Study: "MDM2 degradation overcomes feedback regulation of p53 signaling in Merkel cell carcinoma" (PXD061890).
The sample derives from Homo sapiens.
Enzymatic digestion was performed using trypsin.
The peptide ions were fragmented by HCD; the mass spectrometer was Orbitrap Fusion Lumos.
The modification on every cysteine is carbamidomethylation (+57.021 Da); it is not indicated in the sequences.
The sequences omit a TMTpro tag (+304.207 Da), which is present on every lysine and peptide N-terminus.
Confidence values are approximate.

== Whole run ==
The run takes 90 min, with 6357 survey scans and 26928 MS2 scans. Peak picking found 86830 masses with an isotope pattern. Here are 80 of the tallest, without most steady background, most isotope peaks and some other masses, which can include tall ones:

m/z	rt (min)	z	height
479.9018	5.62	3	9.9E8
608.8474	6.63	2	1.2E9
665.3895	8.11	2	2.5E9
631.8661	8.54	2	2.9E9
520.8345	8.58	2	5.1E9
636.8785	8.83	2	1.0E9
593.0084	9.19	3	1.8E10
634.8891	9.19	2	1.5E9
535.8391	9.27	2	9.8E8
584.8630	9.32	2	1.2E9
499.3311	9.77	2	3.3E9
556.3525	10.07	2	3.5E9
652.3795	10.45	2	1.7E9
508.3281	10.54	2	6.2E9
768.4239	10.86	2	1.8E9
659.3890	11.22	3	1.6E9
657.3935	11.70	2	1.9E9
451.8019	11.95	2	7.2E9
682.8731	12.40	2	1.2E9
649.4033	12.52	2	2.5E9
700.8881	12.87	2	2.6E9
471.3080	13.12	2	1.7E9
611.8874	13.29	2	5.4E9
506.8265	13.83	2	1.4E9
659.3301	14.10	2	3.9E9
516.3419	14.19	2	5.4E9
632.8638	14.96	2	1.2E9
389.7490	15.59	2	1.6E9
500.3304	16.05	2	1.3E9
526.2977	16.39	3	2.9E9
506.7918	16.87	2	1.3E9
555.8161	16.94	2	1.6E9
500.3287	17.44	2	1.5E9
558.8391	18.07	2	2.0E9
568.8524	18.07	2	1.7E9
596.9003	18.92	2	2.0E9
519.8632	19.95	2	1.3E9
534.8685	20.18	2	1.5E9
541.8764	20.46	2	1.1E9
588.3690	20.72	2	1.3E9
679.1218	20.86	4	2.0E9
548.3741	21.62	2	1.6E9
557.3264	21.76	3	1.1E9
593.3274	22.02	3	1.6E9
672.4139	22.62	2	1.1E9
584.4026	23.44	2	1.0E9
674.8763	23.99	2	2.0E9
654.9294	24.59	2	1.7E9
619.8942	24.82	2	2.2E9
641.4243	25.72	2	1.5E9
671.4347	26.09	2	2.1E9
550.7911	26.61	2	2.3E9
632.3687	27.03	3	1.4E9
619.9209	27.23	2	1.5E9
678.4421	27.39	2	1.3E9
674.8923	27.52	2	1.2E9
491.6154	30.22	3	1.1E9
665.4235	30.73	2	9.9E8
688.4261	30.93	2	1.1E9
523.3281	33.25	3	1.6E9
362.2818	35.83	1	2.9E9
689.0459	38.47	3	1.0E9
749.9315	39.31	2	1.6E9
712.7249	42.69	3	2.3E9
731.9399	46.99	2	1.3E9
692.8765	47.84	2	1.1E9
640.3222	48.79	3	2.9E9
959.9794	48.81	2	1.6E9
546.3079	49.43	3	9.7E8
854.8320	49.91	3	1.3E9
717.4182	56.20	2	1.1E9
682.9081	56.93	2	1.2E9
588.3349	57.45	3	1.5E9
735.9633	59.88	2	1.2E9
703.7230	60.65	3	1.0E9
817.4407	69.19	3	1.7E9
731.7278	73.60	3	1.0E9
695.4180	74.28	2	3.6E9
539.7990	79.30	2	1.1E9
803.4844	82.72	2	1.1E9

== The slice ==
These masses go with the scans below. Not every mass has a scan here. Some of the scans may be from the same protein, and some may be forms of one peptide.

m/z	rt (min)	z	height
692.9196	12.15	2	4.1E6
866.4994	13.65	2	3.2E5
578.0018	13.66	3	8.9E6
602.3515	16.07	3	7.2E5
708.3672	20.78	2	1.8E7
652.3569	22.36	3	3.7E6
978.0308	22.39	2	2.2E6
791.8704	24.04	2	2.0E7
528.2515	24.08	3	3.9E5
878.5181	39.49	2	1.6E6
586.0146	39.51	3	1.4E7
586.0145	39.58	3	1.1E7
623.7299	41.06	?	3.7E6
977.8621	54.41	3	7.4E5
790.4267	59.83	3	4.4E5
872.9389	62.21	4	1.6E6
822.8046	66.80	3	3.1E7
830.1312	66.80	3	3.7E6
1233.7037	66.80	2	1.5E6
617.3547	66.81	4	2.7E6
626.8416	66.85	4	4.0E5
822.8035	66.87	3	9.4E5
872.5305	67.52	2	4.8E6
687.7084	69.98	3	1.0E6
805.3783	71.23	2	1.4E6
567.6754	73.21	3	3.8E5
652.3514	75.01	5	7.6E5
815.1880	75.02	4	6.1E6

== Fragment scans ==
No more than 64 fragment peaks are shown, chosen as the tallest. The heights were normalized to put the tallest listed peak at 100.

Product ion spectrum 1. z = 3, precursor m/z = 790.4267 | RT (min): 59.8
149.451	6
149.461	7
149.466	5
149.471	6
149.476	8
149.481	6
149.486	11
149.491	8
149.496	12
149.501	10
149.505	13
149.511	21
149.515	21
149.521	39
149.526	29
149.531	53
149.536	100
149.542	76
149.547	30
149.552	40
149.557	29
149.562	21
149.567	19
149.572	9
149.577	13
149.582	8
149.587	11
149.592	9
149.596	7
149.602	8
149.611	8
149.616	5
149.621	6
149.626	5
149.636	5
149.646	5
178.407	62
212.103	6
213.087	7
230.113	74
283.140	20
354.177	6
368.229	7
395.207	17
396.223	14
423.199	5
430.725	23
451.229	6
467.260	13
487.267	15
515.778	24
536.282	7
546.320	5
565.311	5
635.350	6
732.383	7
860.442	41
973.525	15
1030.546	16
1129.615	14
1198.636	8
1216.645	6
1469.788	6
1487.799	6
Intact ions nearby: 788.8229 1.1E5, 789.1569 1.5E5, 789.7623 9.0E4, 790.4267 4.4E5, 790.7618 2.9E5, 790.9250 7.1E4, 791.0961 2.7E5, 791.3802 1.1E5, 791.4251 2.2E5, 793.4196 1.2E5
Candidates, best first:
1. GPSADGALGVSISAPGGAIASVPN, probability 0.90
Fragment matches: 230.113 y2 +PN, 546.320 b3 +GPS, 732.383 b5 +AD, 860.442 b7 +GA, 973.525 b8 +L, 1030.546 b9 +G, 1129.615 b10 +V, 1216.645 b11 +S, 1487.799 b14 +ISA, 212.103 y2-H2O, 213.087 y2-NH3, 1198.636 b11-H2O, 1469.788 b14-H2O

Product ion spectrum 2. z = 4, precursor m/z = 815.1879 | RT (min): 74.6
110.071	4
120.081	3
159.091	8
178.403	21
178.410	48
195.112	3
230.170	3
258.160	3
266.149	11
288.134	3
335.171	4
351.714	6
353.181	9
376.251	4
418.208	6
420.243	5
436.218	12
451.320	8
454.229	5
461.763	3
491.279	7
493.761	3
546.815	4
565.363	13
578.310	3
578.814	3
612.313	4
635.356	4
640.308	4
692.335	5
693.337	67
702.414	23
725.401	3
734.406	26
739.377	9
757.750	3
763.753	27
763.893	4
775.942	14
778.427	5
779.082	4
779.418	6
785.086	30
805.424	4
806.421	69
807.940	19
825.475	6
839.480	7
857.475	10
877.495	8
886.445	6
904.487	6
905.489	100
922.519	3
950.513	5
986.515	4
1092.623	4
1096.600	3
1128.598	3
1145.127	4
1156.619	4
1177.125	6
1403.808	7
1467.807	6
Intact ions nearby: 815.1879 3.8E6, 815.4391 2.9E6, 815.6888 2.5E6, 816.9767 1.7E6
Candidates, best first:
1. ADSDIVPPASTWVFPTLGIM(+15.99)HHNK, probability 0.99
Fragment matches: 451.320 y1 +K, 565.363 y2 +N, 351.714 y3 2+ +H, 839.480 y4 +H, 420.243 y4 2+, 986.515 y5 +M(+15.99), 493.761 y5 2+, 1156.619 y7 +GI, 578.814 y7 2+, 635.356 y8 2+ +L, 1467.807 y10 +PT, 734.406 y10 2+, 807.940 y11 2+ +F, 857.475 y12 2+ +V, 950.513 y13 2+ +W, 1128.598 y17 2+, 1177.125 y18 2+ +P, 785.086 y18 3+, 376.251 b1 +A, 491.279 b2 +D, 578.310 b3 +S, 693.337 b4 +D, 806.421 b5 +I, 905.489 b6 +V, 922.519 y5-CH4SO, 461.763 y5-CH4SO 2+, 1092.623 y7-CH4SO, 546.815 y7-CH4SO 2+, 1403.808 y10-CH4SO, 725.401 y10-H2O 2+, 775.942 y11-CH4SO 2+, 825.475 y12-CH4SO 2+, 1096.600 y17-CH4SO 2+, 1145.127 y18-CH4SO 2+, 778.427 a5, 877.495 a6, 195.112 int PP, 266.149 int PPA, 288.134 int TW, 353.181 int PPAS, 454.229 int PPAST, 640.308 int PPASTW, 110.071 imm H, 120.081 imm F, 159.091 imm W

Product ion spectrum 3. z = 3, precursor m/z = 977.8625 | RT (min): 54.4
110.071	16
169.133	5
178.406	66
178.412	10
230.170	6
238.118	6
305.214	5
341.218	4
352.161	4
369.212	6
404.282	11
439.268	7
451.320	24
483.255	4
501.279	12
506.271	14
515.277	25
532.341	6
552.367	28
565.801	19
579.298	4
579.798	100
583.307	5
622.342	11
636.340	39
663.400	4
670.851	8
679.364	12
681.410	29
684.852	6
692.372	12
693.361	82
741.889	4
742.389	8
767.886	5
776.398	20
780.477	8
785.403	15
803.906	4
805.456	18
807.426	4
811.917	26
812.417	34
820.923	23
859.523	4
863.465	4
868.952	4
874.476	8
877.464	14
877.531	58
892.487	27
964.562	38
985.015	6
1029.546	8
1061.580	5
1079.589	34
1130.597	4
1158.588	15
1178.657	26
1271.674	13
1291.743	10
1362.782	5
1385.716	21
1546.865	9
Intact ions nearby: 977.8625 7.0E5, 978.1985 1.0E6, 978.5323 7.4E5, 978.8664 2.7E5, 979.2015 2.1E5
Candidates, best first:
1. VQCISHEINPSAIVDSPVETK, probability 0.99
Fragment matches: 451.320 y1 +K, 552.367 y2 +T, 681.410 y3 +E, 780.477 y4 +V, 877.531 y5 +P, 439.268 y5 2+, 964.562 y6 +S, 1079.589 y7 +D, 1178.657 y8 +V, 1291.743 y9 +I, 1362.782 y10 +A, 1546.865 y12 +PS, 404.282 b1 +V, 532.341 b2 +Q, 692.372 b3 +C, 805.456 b4 +I, 892.487 b5 +S, 1029.546 b6 +H, 515.277 b6 2+, 1158.588 b7 +E, 579.798 b7 2+, 1271.674 b8 +I, 636.340 b8 2+, 1385.716 b9 +N, 693.361 b9 2+, 741.889 b10 2+ +P, 785.403 b11 2+ +S, 820.923 b12 2+ +A, 877.464 b13 2+ +I, 663.400 y3-H2O, 859.523 y5-H2O, 1061.580 y7-H2O, 874.476 b5-H2O, 506.271 b6-H2O 2+, 684.852 b9-NH3 2+, 776.398 b11-H2O 2+, 811.917 b12-H2O 2+, 812.417 b12-NH3 2+, 868.952 b13-NH3 2+, 1130.597 a7, 369.212 int PSAI, 583.307 int PSAIVD, 110.071 imm H, 305.214 intact tag, 742.389 b10 2+ isotope

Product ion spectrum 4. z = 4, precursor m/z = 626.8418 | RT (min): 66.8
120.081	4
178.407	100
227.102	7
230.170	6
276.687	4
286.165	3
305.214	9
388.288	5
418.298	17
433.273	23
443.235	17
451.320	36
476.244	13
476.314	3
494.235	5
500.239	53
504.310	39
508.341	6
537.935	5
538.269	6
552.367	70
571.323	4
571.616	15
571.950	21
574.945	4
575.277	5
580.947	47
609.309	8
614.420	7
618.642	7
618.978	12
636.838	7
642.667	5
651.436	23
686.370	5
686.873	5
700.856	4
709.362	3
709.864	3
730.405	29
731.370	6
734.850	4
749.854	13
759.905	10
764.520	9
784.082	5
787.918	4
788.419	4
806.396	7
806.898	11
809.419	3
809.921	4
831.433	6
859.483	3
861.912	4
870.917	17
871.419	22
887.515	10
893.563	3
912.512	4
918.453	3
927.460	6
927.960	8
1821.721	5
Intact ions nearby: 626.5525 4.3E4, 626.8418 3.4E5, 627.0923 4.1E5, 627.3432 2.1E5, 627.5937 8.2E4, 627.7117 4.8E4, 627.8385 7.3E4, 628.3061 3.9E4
Candidates, best first:
1. QAPELSLSSQDLELVTK, carrying a calcium ion in place of two protons (+37.947 Da) at an undetermined site, probability 0.90
Fragment matches: 451.320 y1 +K, 552.367 y2 +T, 276.687 y2 2+, 651.436 y3 +V, 764.520 y4 +L, 893.563 y5 +E, 731.370 y10 2+, 787.918 y11 2+ +L, 831.433 y12 2+ +S, 433.273 b1 +Q, 504.310 b2 +A, 730.405 b4 +PE, 912.512 b6-H2O, 476.314 a2, 305.214 intact tag, 788.419 y11 2+ isotope

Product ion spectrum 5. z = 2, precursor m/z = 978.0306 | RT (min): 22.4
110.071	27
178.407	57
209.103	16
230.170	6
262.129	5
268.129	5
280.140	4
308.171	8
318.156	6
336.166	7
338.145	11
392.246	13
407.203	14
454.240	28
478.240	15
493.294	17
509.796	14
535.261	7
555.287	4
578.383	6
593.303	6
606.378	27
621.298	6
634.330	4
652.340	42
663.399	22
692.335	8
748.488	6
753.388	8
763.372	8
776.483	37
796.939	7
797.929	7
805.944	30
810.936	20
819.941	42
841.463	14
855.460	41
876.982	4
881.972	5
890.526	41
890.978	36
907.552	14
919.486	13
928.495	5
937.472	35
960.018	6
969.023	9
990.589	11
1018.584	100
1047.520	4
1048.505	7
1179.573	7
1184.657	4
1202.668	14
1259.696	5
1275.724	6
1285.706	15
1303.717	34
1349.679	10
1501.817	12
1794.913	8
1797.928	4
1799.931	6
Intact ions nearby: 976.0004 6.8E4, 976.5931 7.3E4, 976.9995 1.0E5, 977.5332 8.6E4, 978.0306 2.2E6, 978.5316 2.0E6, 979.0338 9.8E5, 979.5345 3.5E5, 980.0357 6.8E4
Candidates, best first:
1. STIGLNQPSTPTHAAGV, probability 0.99
Fragment matches: 454.240 y5, 555.287 y6 +T, 652.340 y7 +P, 753.388 y8 +T, 937.472 y10 +PS, 1179.573 y12 +NQ, 1349.679 y14 +GL, 392.246 b1 +S, 493.294 b2 +T, 606.378 b3 +I, 663.399 b4 +G, 776.483 b5 +L, 890.526 b6 +N, 1018.584 b7 +Q, 1202.668 b9 +PS, 1303.717 b10 +T, 1501.817 b12 +PT, 819.941 b13 2+ +H, 855.460 b14 2+ +A, 890.978 b15 2+ +A, 919.486 b16 2+ +G, 634.330 y7-H2O, 1047.520 y11-H2O, 1048.505 y11-NH3, 1184.657 b9-H2O, 1285.706 b10-H2O, 810.936 b13-H2O 2+, 881.972 b15-H2O 2+, 578.383 a3, 748.488 a5, 990.589 a7, 1275.724 a10, 969.023 parent-H2O 2+, 209.103 int HA, 280.140 int HAA, 318.156 int PTH-H2O, 336.166 int PTH, 407.203 int PTHA, 478.240 int PTHAA, 535.261 int PTHAAG, 621.298 int PSTPTH, 110.071 imm H

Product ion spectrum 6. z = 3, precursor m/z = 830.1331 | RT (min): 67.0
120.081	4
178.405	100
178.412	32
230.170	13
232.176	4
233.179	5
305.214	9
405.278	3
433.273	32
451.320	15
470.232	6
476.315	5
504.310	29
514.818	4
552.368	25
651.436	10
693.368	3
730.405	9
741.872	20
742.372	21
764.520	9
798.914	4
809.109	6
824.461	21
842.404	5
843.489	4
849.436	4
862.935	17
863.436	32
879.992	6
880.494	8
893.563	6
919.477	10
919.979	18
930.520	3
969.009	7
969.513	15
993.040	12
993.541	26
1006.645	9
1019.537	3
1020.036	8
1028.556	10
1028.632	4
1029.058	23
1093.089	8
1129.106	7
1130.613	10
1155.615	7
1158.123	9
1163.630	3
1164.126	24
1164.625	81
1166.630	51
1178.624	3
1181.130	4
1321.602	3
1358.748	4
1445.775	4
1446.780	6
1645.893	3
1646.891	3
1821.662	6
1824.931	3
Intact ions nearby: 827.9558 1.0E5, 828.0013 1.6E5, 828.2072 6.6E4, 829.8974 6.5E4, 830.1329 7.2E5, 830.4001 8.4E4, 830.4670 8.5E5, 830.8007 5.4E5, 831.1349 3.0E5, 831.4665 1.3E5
Against scan 4, this peptide measures about 15.96 Da lighter. Shared peaks include scan 4's b1, b2, b4, y1, y2, y3, y4 and y5.
Candidates, best first:
1. QAPELSLSSQDLELVTK with a sodium ion in place of a proton (+21.982 Da); the site is not settled, probability 0.90
Fragment matches: 451.320 y1 +K, 552.368 y2 +T, 651.436 y3 +V, 764.520 y4 +L, 893.563 y5 +E, 1006.645 y6 +L, 1358.748 y9 +SQD(+21.98), 1445.775 y10 +S, 1645.893 y12 +SL, 879.992 y13 2+ +L, 993.040 y15 2+ +PE, 1028.556 y16 2+ +A, 433.273 b1 +Q, 504.310 b2 +A, 730.405 b4 +PE, 843.489 b5 +L, 930.520 b6 +S, 1020.036 y16-NH3 2+, 405.278 a1, 476.315 a2, 824.461 parent-NH3 3+, 305.214 intact tag, 880.494 y13 2+ isotope, 993.541 y15 2+ isotope, 1029.058 y16 2+ isotope, 1446.780 y10 isotope, 1646.891 y12 isotope

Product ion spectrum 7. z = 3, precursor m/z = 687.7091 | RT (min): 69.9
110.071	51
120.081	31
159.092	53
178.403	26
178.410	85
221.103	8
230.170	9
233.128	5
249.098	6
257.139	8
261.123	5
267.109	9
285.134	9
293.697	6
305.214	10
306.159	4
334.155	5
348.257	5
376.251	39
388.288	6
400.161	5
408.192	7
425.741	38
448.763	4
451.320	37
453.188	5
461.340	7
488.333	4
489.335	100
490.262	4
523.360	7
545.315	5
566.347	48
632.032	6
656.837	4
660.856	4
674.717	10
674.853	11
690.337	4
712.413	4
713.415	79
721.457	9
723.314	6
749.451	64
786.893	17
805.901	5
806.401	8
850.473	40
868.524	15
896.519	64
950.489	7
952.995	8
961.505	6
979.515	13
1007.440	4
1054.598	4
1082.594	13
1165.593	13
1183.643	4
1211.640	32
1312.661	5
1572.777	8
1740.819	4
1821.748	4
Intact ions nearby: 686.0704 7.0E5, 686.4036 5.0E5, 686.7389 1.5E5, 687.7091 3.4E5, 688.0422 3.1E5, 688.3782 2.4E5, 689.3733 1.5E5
Candidates, best first:
1. ALPYFWEHFDK, probability 0.99
Fragment matches: 451.320 y1 +K, 566.347 y2 +D, 713.415 y3 +F, 850.473 y4 +H, 425.741 y4 2+, 979.515 y5 +E, 490.262 y5 2+, 1165.593 y6 +W, 1312.661 y7 +F, 656.837 y7 2+, 1572.777 y9 +PY, 786.893 y9 2+, 376.251 b1 +A, 489.335 b2 +L, 749.451 b4 +PY, 896.519 b5 +F, 1082.594 b6 +W, 1211.640 b7 +E, 674.853 b8 2+ +H, 805.901 b10 2+ +FD, 961.505 y5-H2O, 348.257 a1, 461.340 a2, 721.457 a4, 868.524 a5, 1054.598 a6, 1183.643 a7, 233.128 int PY-CO, 249.098 int EH-H2O, 257.139 int HF-CO, 261.123 int PY, 267.109 int EH, 285.134 int HF, 306.159 int FW-CO, 334.155 int FW, 400.161 int HFD, 408.192 int PYF, 453.188 int WEH, 723.314 int PYFWE, 110.071 imm H, 120.081 imm F, 159.092 imm W, 305.214 intact tag, 806.401 b10 2+ isotope

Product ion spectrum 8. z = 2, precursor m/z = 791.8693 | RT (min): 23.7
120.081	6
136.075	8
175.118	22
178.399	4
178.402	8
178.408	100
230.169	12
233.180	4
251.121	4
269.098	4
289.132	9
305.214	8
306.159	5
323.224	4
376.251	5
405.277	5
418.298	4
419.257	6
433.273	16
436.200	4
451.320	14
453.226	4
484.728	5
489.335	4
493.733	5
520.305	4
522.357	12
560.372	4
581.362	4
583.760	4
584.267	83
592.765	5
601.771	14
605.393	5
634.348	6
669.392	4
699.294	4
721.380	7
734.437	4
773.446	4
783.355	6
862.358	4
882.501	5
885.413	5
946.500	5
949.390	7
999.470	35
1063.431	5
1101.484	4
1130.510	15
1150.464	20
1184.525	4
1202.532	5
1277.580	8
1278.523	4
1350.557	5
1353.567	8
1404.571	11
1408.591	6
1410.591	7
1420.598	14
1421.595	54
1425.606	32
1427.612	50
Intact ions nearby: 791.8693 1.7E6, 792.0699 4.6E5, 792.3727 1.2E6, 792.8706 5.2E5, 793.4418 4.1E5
Candidates, best first:
1. QSNSYDMFMR, probability 0.99
Fragment matches: 175.118 y1 +R, 306.159 y2 +M, 453.226 y3 +F, 584.267 y4 +M, 699.294 y5 +D, 862.358 y6 +Y, 949.390 y7 +S, 1063.431 y8 +N, 1150.464 y9 +S, 433.273 b1 +Q, 520.305 b2 +S, 634.348 b3 +N, 721.380 b4 +S, 999.470 b6 +YD, 1130.510 b7 +M, 1277.580 b8 +F, 289.132 y2-NH3, 436.200 y3-NH3, 405.277 a1, 783.355 parent-NH3 2+, 120.081 imm F, 136.075 imm Y, 305.214 intact tag

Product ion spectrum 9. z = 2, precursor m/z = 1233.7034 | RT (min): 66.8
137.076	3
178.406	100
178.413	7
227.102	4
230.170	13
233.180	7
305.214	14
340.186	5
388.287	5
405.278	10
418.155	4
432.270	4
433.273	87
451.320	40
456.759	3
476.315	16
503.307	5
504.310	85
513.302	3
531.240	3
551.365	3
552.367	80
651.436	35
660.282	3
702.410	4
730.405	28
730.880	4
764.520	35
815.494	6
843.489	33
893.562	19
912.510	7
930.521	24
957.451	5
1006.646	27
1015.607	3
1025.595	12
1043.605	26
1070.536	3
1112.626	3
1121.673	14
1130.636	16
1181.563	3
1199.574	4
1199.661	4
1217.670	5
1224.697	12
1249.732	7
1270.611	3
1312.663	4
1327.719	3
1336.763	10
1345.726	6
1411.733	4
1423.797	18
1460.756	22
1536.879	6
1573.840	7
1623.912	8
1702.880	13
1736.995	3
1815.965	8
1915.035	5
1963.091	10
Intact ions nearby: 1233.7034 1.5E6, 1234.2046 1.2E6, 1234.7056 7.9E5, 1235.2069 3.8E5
Against scan 6, this peptide measures about 21.99 Da lighter. Shared peaks include scan 6's b5, b6, y1, y2, y3, y4, y5 and y6. Shifted by that mass: scan 6's y9 to 1336.763, y10 to 1423.797, y12 to 1623.912.
Candidates, best first:
1. QAPELSLSSQDLELVTK, probability 0.99
Fragment matches: 451.320 y1 +K, 552.367 y2 +T, 651.436 y3 +V, 764.520 y4 +L, 893.562 y5 +E, 1006.646 y6 +L, 1121.673 y7 +D, 1249.732 y8 +Q, 1336.763 y9 +S, 1423.797 y10 +S, 1536.879 y11 +L, 1623.912 y12 +S, 1736.995 y13 +L, 1963.091 y15 +PE, 433.273 b1 +Q, 504.310 b2 +A, 730.405 b4 +PE, 843.489 b5 +L, 930.521 b6 +S, 1043.605 b7 +L, 1130.636 b8 +S, 1217.670 b9 +S, 1345.726 b10 +Q, 1460.756 b11 +D, 1573.840 b12 +L, 1702.880 b13 +E, 1815.965 b14 +L, 1915.035 b15 +V, 912.510 b6-H2O, 1025.595 b7-H2O, 1112.626 b8-H2O, 1199.661 b9-H2O, 1327.719 b10-H2O, 405.278 a1, 476.315 a2, 702.410 a4, 815.494 a5, 1015.607 a7, 1224.697 parent-H2O 2+, 227.102 int PE, 340.186 int PEL, 418.155 int SSQD, 305.214 intact tag

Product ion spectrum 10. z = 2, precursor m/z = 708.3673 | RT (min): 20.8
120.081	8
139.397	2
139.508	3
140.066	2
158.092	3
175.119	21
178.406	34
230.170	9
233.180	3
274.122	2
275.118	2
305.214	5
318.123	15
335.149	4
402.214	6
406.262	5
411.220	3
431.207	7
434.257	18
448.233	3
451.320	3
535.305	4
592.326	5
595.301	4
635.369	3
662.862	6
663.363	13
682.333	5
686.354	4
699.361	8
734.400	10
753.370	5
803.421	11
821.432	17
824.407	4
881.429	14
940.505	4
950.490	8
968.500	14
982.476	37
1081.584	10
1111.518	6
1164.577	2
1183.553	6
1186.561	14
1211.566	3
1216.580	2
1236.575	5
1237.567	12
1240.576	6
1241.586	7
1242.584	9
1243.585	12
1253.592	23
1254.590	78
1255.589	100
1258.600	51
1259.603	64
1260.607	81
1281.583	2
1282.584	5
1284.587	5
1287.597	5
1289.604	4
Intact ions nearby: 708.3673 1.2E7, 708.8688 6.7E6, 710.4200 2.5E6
Candidates, best first:
1. ETGAASFLCR, probability 0.99
Fragment matches: 175.119 y1 +R, 335.149 y2 +C, 448.233 y3 +L, 595.301 y4 +F, 682.333 y5 +S, 753.370 y6 +A, 824.407 y7 +A, 881.429 y8 +G, 982.476 y9 +T, 434.257 b1 +E, 535.305 b2 +T, 592.326 b3 +G, 663.363 b4 +A, 734.400 b5 +A, 821.432 b6 +S, 968.500 b7 +F, 1081.584 b8 +L, 158.092 y1-NH3, 318.123 y2-NH3, 431.207 y3-NH3, 803.421 b6-H2O, 950.490 b7-H2O, 406.262 a1, 635.369 a4, 940.505 a7, 699.361 parent-H2O 2+, 120.081 imm F, 305.214 intact tag

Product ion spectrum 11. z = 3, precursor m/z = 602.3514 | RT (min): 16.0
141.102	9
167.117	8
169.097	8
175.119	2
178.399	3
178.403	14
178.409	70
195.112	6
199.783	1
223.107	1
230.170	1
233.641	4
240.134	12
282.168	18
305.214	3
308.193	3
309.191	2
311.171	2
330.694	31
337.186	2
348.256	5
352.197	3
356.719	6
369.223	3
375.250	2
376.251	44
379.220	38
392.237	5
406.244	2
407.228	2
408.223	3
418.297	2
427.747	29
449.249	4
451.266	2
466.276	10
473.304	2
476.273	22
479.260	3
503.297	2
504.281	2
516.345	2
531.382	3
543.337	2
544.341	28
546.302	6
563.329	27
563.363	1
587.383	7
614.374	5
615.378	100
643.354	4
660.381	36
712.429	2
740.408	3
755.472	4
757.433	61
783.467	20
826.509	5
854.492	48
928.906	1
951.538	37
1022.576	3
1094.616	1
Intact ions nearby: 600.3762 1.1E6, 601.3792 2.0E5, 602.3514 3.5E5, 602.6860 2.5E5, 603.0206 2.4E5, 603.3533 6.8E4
Candidates, best first:
1. APAAPAAPPPPPPPPR, probability 0.99
Fragment matches: 175.119 y1 +R, 369.223 y3 +PP, 466.276 y4 +P, 233.641 y4 2+, 563.329 y5 +P, 282.168 y5 2+, 660.381 y6 +P, 330.694 y6 2+, 757.433 y7 +P, 379.220 y7 2+, 427.747 y8 2+ +P, 951.538 y9 +P, 476.273 y9 2+, 1022.576 y10 +A, 376.251 b1 +A, 473.304 b2 +P, 544.341 b3 +A, 615.378 b4 +A, 712.429 b5 +P, 783.467 b6 +A, 352.197 y3-NH3, 449.249 y4-NH3, 546.302 y5-NH3, 643.354 y6-NH3, 740.408 y7-NH3, 348.256 a1, 516.345 a3, 587.383 a4, 755.472 a6, 141.102 int PA-CO, 167.117 int PP-CO, 169.097 int PA, 195.112 int PP, 240.134 int PAA, 311.171 int AAPA, 337.186 int PAAP, 408.223 int PAAPA, 479.260 int PAAPAA, 305.214 intact tag

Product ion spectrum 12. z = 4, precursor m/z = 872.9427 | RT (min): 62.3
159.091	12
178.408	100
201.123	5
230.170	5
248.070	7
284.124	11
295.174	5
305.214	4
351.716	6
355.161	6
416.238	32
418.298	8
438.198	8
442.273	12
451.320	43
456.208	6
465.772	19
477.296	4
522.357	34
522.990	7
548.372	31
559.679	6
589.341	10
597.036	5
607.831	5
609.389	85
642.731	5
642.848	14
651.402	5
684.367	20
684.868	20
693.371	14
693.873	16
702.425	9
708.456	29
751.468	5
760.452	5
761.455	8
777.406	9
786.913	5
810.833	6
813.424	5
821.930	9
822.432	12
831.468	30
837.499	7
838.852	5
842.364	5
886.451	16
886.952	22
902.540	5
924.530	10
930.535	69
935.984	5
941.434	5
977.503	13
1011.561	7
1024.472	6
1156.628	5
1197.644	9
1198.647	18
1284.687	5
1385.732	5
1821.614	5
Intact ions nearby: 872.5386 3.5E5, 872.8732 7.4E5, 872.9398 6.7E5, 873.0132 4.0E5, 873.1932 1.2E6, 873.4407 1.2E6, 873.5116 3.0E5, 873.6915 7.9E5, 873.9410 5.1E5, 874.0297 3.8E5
Candidates, best first:
1. HFIEVPEGATWAEVTVCSCSSEVSAK, probability 0.99
Fragment matches: 451.320 y1 +K, 522.357 y2 +A, 609.389 y3 +S, 708.456 y4 +V, 837.499 y5 +E, 924.530 y6 +S, 1011.561 y7 +S, 442.273 b1 +H, 589.341 b2 +F, 295.174 b2 2+, 702.425 b3 +I, 351.716 b3 2+, 831.468 b4 +E, 416.238 b4 2+, 930.535 b5 +V, 465.772 b5 2+, 1156.628 b7 +PE, 1284.687 b9 +GA, 642.848 b9 2+, 1385.732 b10 +T, 693.371 b10 2+, 821.930 b12 2+ +WA, 886.451 b13 2+ +E, 935.984 b14 2+ +V, 684.367 b10-H2O 2+, 777.406 b11-H2O 2+, 977.503 b15-H2O 2+, 902.540 a5, 201.123 int VT, 248.070 int CS, 284.124 int PEG, 355.161 int PEGA, 456.208 int PEGAT, 159.091 imm W, 305.214 intact tag, 684.868 b10-H2O 2+ isotope, 693.873 b10 2+ isotope, 822.432 b12 2+ isotope, 886.952 b13 2+ isotope

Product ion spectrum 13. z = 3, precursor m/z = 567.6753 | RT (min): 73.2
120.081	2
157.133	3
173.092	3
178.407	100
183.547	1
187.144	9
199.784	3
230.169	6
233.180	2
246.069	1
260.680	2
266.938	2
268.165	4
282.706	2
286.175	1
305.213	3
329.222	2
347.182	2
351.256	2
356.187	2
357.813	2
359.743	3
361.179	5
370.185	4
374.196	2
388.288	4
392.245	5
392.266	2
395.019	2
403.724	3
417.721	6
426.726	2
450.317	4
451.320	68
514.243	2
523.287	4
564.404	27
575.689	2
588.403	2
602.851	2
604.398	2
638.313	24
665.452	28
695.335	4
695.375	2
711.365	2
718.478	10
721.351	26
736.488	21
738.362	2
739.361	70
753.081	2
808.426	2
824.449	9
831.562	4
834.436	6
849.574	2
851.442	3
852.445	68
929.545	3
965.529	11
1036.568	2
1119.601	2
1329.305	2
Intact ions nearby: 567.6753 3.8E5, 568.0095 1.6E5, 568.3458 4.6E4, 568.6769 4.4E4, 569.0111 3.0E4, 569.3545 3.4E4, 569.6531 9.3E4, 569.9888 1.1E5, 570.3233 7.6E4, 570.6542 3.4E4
Candidates, best first:
1. SMDTLLATLK, probability 0.99
Fragment matches: 451.320 y1 +K, 564.404 y2 +L, 282.706 y2 2+, 665.452 y3 +T, 736.488 y4 +A, 849.574 y5 +L, 392.245 b1 +S, 523.287 b2 +M, 638.313 b3 +D, 739.361 b4 +T, 852.445 b5 +L, 965.529 b6 +L, 1036.568 b7 +A, 718.478 y4-H2O, 359.743 y4-H2O 2+, 831.562 y5-H2O, 721.351 b4-H2O, 834.436 b5-H2O, 1119.601 b8-H2O, 711.365 a4, 824.449 a5, 173.092 int AT, 268.165 int LAT-H2O, 286.175 int LAT, 305.213 intact tag

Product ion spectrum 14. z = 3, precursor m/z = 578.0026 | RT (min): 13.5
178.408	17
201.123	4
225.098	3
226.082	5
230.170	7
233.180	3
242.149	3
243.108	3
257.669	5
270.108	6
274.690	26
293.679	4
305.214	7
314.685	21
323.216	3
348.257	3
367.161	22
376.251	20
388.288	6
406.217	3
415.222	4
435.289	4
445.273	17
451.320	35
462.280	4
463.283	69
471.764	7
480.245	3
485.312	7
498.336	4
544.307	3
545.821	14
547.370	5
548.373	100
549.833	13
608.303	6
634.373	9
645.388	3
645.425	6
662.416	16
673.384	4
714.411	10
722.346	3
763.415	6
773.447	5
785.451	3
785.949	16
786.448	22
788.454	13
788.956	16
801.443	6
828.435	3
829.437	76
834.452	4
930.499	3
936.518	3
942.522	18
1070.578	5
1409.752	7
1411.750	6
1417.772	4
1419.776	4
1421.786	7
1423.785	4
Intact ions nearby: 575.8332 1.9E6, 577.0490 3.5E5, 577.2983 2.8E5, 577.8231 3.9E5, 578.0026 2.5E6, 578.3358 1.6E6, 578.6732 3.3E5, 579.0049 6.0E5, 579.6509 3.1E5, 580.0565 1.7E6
Candidates, best first:
1. ASPPGDLQNPK, probability 0.99
Fragment matches: 451.320 y1 +K, 548.373 y2 +P, 274.690 y2 2+, 662.416 y3 +N, 376.251 b1 +A, 463.283 b2 +S, 714.411 b5 +PPG, 829.437 b6 +D, 942.522 b7 +L, 1070.578 b8 +Q, 645.388 y3-NH3, 773.447 y4-NH3, 445.273 b2-H2O, 348.257 a1, 435.289 a2, 801.443 a6, 242.149 int LQ, 243.108 int QN, 270.108 int PGD, 367.161 int PPGD, 480.245 int PPGDL, 608.303 int PPGDLQ, 305.214 intact tag

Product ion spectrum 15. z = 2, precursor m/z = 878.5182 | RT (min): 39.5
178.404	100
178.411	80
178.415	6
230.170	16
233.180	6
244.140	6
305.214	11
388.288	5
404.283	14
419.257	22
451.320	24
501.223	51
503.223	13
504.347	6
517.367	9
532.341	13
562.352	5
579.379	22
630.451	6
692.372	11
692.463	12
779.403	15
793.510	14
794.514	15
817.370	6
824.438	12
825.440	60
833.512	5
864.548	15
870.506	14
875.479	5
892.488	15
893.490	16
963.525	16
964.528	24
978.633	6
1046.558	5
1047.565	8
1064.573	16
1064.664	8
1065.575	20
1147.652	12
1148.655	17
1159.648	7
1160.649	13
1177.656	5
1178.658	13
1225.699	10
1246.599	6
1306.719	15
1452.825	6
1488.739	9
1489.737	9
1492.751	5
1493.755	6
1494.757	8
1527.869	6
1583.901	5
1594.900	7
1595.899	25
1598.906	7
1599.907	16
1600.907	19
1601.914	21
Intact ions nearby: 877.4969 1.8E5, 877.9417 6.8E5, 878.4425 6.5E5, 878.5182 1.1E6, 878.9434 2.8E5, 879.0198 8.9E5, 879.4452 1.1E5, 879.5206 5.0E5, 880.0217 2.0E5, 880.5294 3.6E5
Candidates, best first:
1. NICSLATIQK, probability 0.99
Fragment matches: 451.320 y1 +K, 579.379 y2 +Q, 692.463 y3 +I, 793.510 y4 +T, 864.548 y5 +A, 1064.664 y7 +SL, 419.257 b1 +N, 532.341 b2 +I, 692.372 b3 +C, 779.403 b4 +S, 892.488 b5 +L, 963.525 b6 +A, 1064.573 b7 +T, 1177.656 b8 +I, 562.352 y2-NH3, 1046.558 b7-H2O, 1159.648 b8-H2O, 504.347 a2, 305.214 intact tag, 893.490 b5 isotope, 1065.575 b7 isotope

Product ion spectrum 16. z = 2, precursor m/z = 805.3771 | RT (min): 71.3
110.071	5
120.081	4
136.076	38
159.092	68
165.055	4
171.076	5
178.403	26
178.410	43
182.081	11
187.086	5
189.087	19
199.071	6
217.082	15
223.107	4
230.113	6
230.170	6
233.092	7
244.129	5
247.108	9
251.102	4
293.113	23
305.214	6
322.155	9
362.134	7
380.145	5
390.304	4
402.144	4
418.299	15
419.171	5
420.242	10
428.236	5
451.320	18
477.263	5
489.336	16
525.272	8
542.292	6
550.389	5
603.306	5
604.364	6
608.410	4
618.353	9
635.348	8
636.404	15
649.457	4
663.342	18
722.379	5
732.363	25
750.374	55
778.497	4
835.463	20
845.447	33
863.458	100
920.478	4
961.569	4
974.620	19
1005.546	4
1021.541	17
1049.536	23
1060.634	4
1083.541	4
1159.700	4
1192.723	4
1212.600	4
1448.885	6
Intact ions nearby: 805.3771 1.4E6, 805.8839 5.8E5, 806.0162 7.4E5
Candidates, best first:
1. DGWSLWYSEY, probability 0.99
Fragment matches: 182.081 y1 +Y, 420.242 b1 +D, 477.263 b2 +G, 663.342 b3 +W, 750.374 b4 +S, 863.458 b5 +L, 1049.536 b6 +W, 1212.600 b7 +Y, 293.113 y2-H2O, 380.145 y3-H2O, 732.363 b4-H2O, 845.447 b5-H2O, 635.348 a3, 722.379 a4, 835.463 a5, 1021.541 a6, 189.087 int SE-CO, 199.071 int SE-H2O, 217.082 int SE, 223.107 int YS-CO, 233.092 int YS-H2O, 251.102 int YS, 136.076 imm Y, 159.092 imm W, 305.214 intact tag

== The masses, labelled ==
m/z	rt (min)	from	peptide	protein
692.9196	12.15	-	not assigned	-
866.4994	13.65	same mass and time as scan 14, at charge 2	ASPPGDLQNPK	DFFA
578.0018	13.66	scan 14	ASPPGDLQNPK	DFFA
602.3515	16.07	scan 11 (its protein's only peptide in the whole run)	APAAPAAPPPPPPPPR	MANEAL (rests on one peptide)
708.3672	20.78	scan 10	ETGAASFLCR	TPP2
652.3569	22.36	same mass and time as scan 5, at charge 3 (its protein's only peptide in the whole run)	STIGLNQPSTPTHAAGV	MAP2K1 (rests on one peptide)
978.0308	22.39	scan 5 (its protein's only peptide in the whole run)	STIGLNQPSTPTHAAGV	MAP2K1 (rests on one peptide)
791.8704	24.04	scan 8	QSNSYDMFMR	DARS1
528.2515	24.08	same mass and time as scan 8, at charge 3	QSNSYDMFMR	DARS1
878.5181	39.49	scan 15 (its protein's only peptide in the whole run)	NICSLATIQK	WIPI2 (rests on one peptide)
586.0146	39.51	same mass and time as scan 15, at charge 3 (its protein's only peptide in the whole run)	NICSLATIQK	WIPI2 (rests on one peptide)
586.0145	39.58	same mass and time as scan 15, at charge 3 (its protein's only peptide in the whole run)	NICSLATIQK	WIPI2 (rests on one peptide)
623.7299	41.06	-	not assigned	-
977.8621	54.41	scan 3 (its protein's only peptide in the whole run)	VQCISHEINPSAIVDSPVETK	NEK1 (rests on one peptide)
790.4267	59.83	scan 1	GPSADGALGVSISAPGGAIASVPN	TPP2
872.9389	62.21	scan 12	HFIEVPEGATWAEVTVCSCSSEVSAK	TPP2
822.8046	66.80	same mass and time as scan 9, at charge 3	QAPELSLSSQDLELVTK	DFFA
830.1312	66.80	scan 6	QAPELSLSSQDLELVTK, carrying a sodium ion in place of a proton (+21.982 Da) at an undetermined site	DFFA
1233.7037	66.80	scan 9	QAPELSLSSQDLELVTK	DFFA
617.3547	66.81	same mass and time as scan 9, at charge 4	QAPELSLSSQDLELVTK	DFFA
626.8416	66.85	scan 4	QAPELSLSSQDLELVTK plus a calcium ion in place of two protons (+37.947 Da), site not determined	DFFA
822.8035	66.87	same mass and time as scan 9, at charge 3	QAPELSLSSQDLELVTK	DFFA
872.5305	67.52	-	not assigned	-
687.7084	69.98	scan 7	ALPYFWEHFDK	EEF1G
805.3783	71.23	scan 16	DGWSLWYSEY	EEF1G
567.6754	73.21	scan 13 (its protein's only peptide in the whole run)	SMDTLLATLK	ATOX1 (rests on one peptide)
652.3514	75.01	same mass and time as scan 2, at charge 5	ADSDIVPPASTWVFPTLGIM(+15.99)HHNK	EEF1G
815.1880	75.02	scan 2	ADSDIVPPASTWVFPTLGIM(+15.99)HHNK	EEF1G

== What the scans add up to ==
- Scans 1, 10 and 12: 3 peptides of Tripeptidyl-peptidase 2 (TPP2, P29144). These scans cover residues 20-29, 413-436 and 662-687 of its 1249 residues.
- Scans 2, 7 and 16: 3 peptides of Elongation factor 1-gamma (EEF1G, P26641). These scans cover residues 102-125 and 306-326 of its 437 residues.
- Scans 4, 6, 9 and 14: 2 peptides of DNA fragmentation factor subunit alpha (DFFA, O00273). These scans cover residues 249-265 and 314-324 of its 331 residues.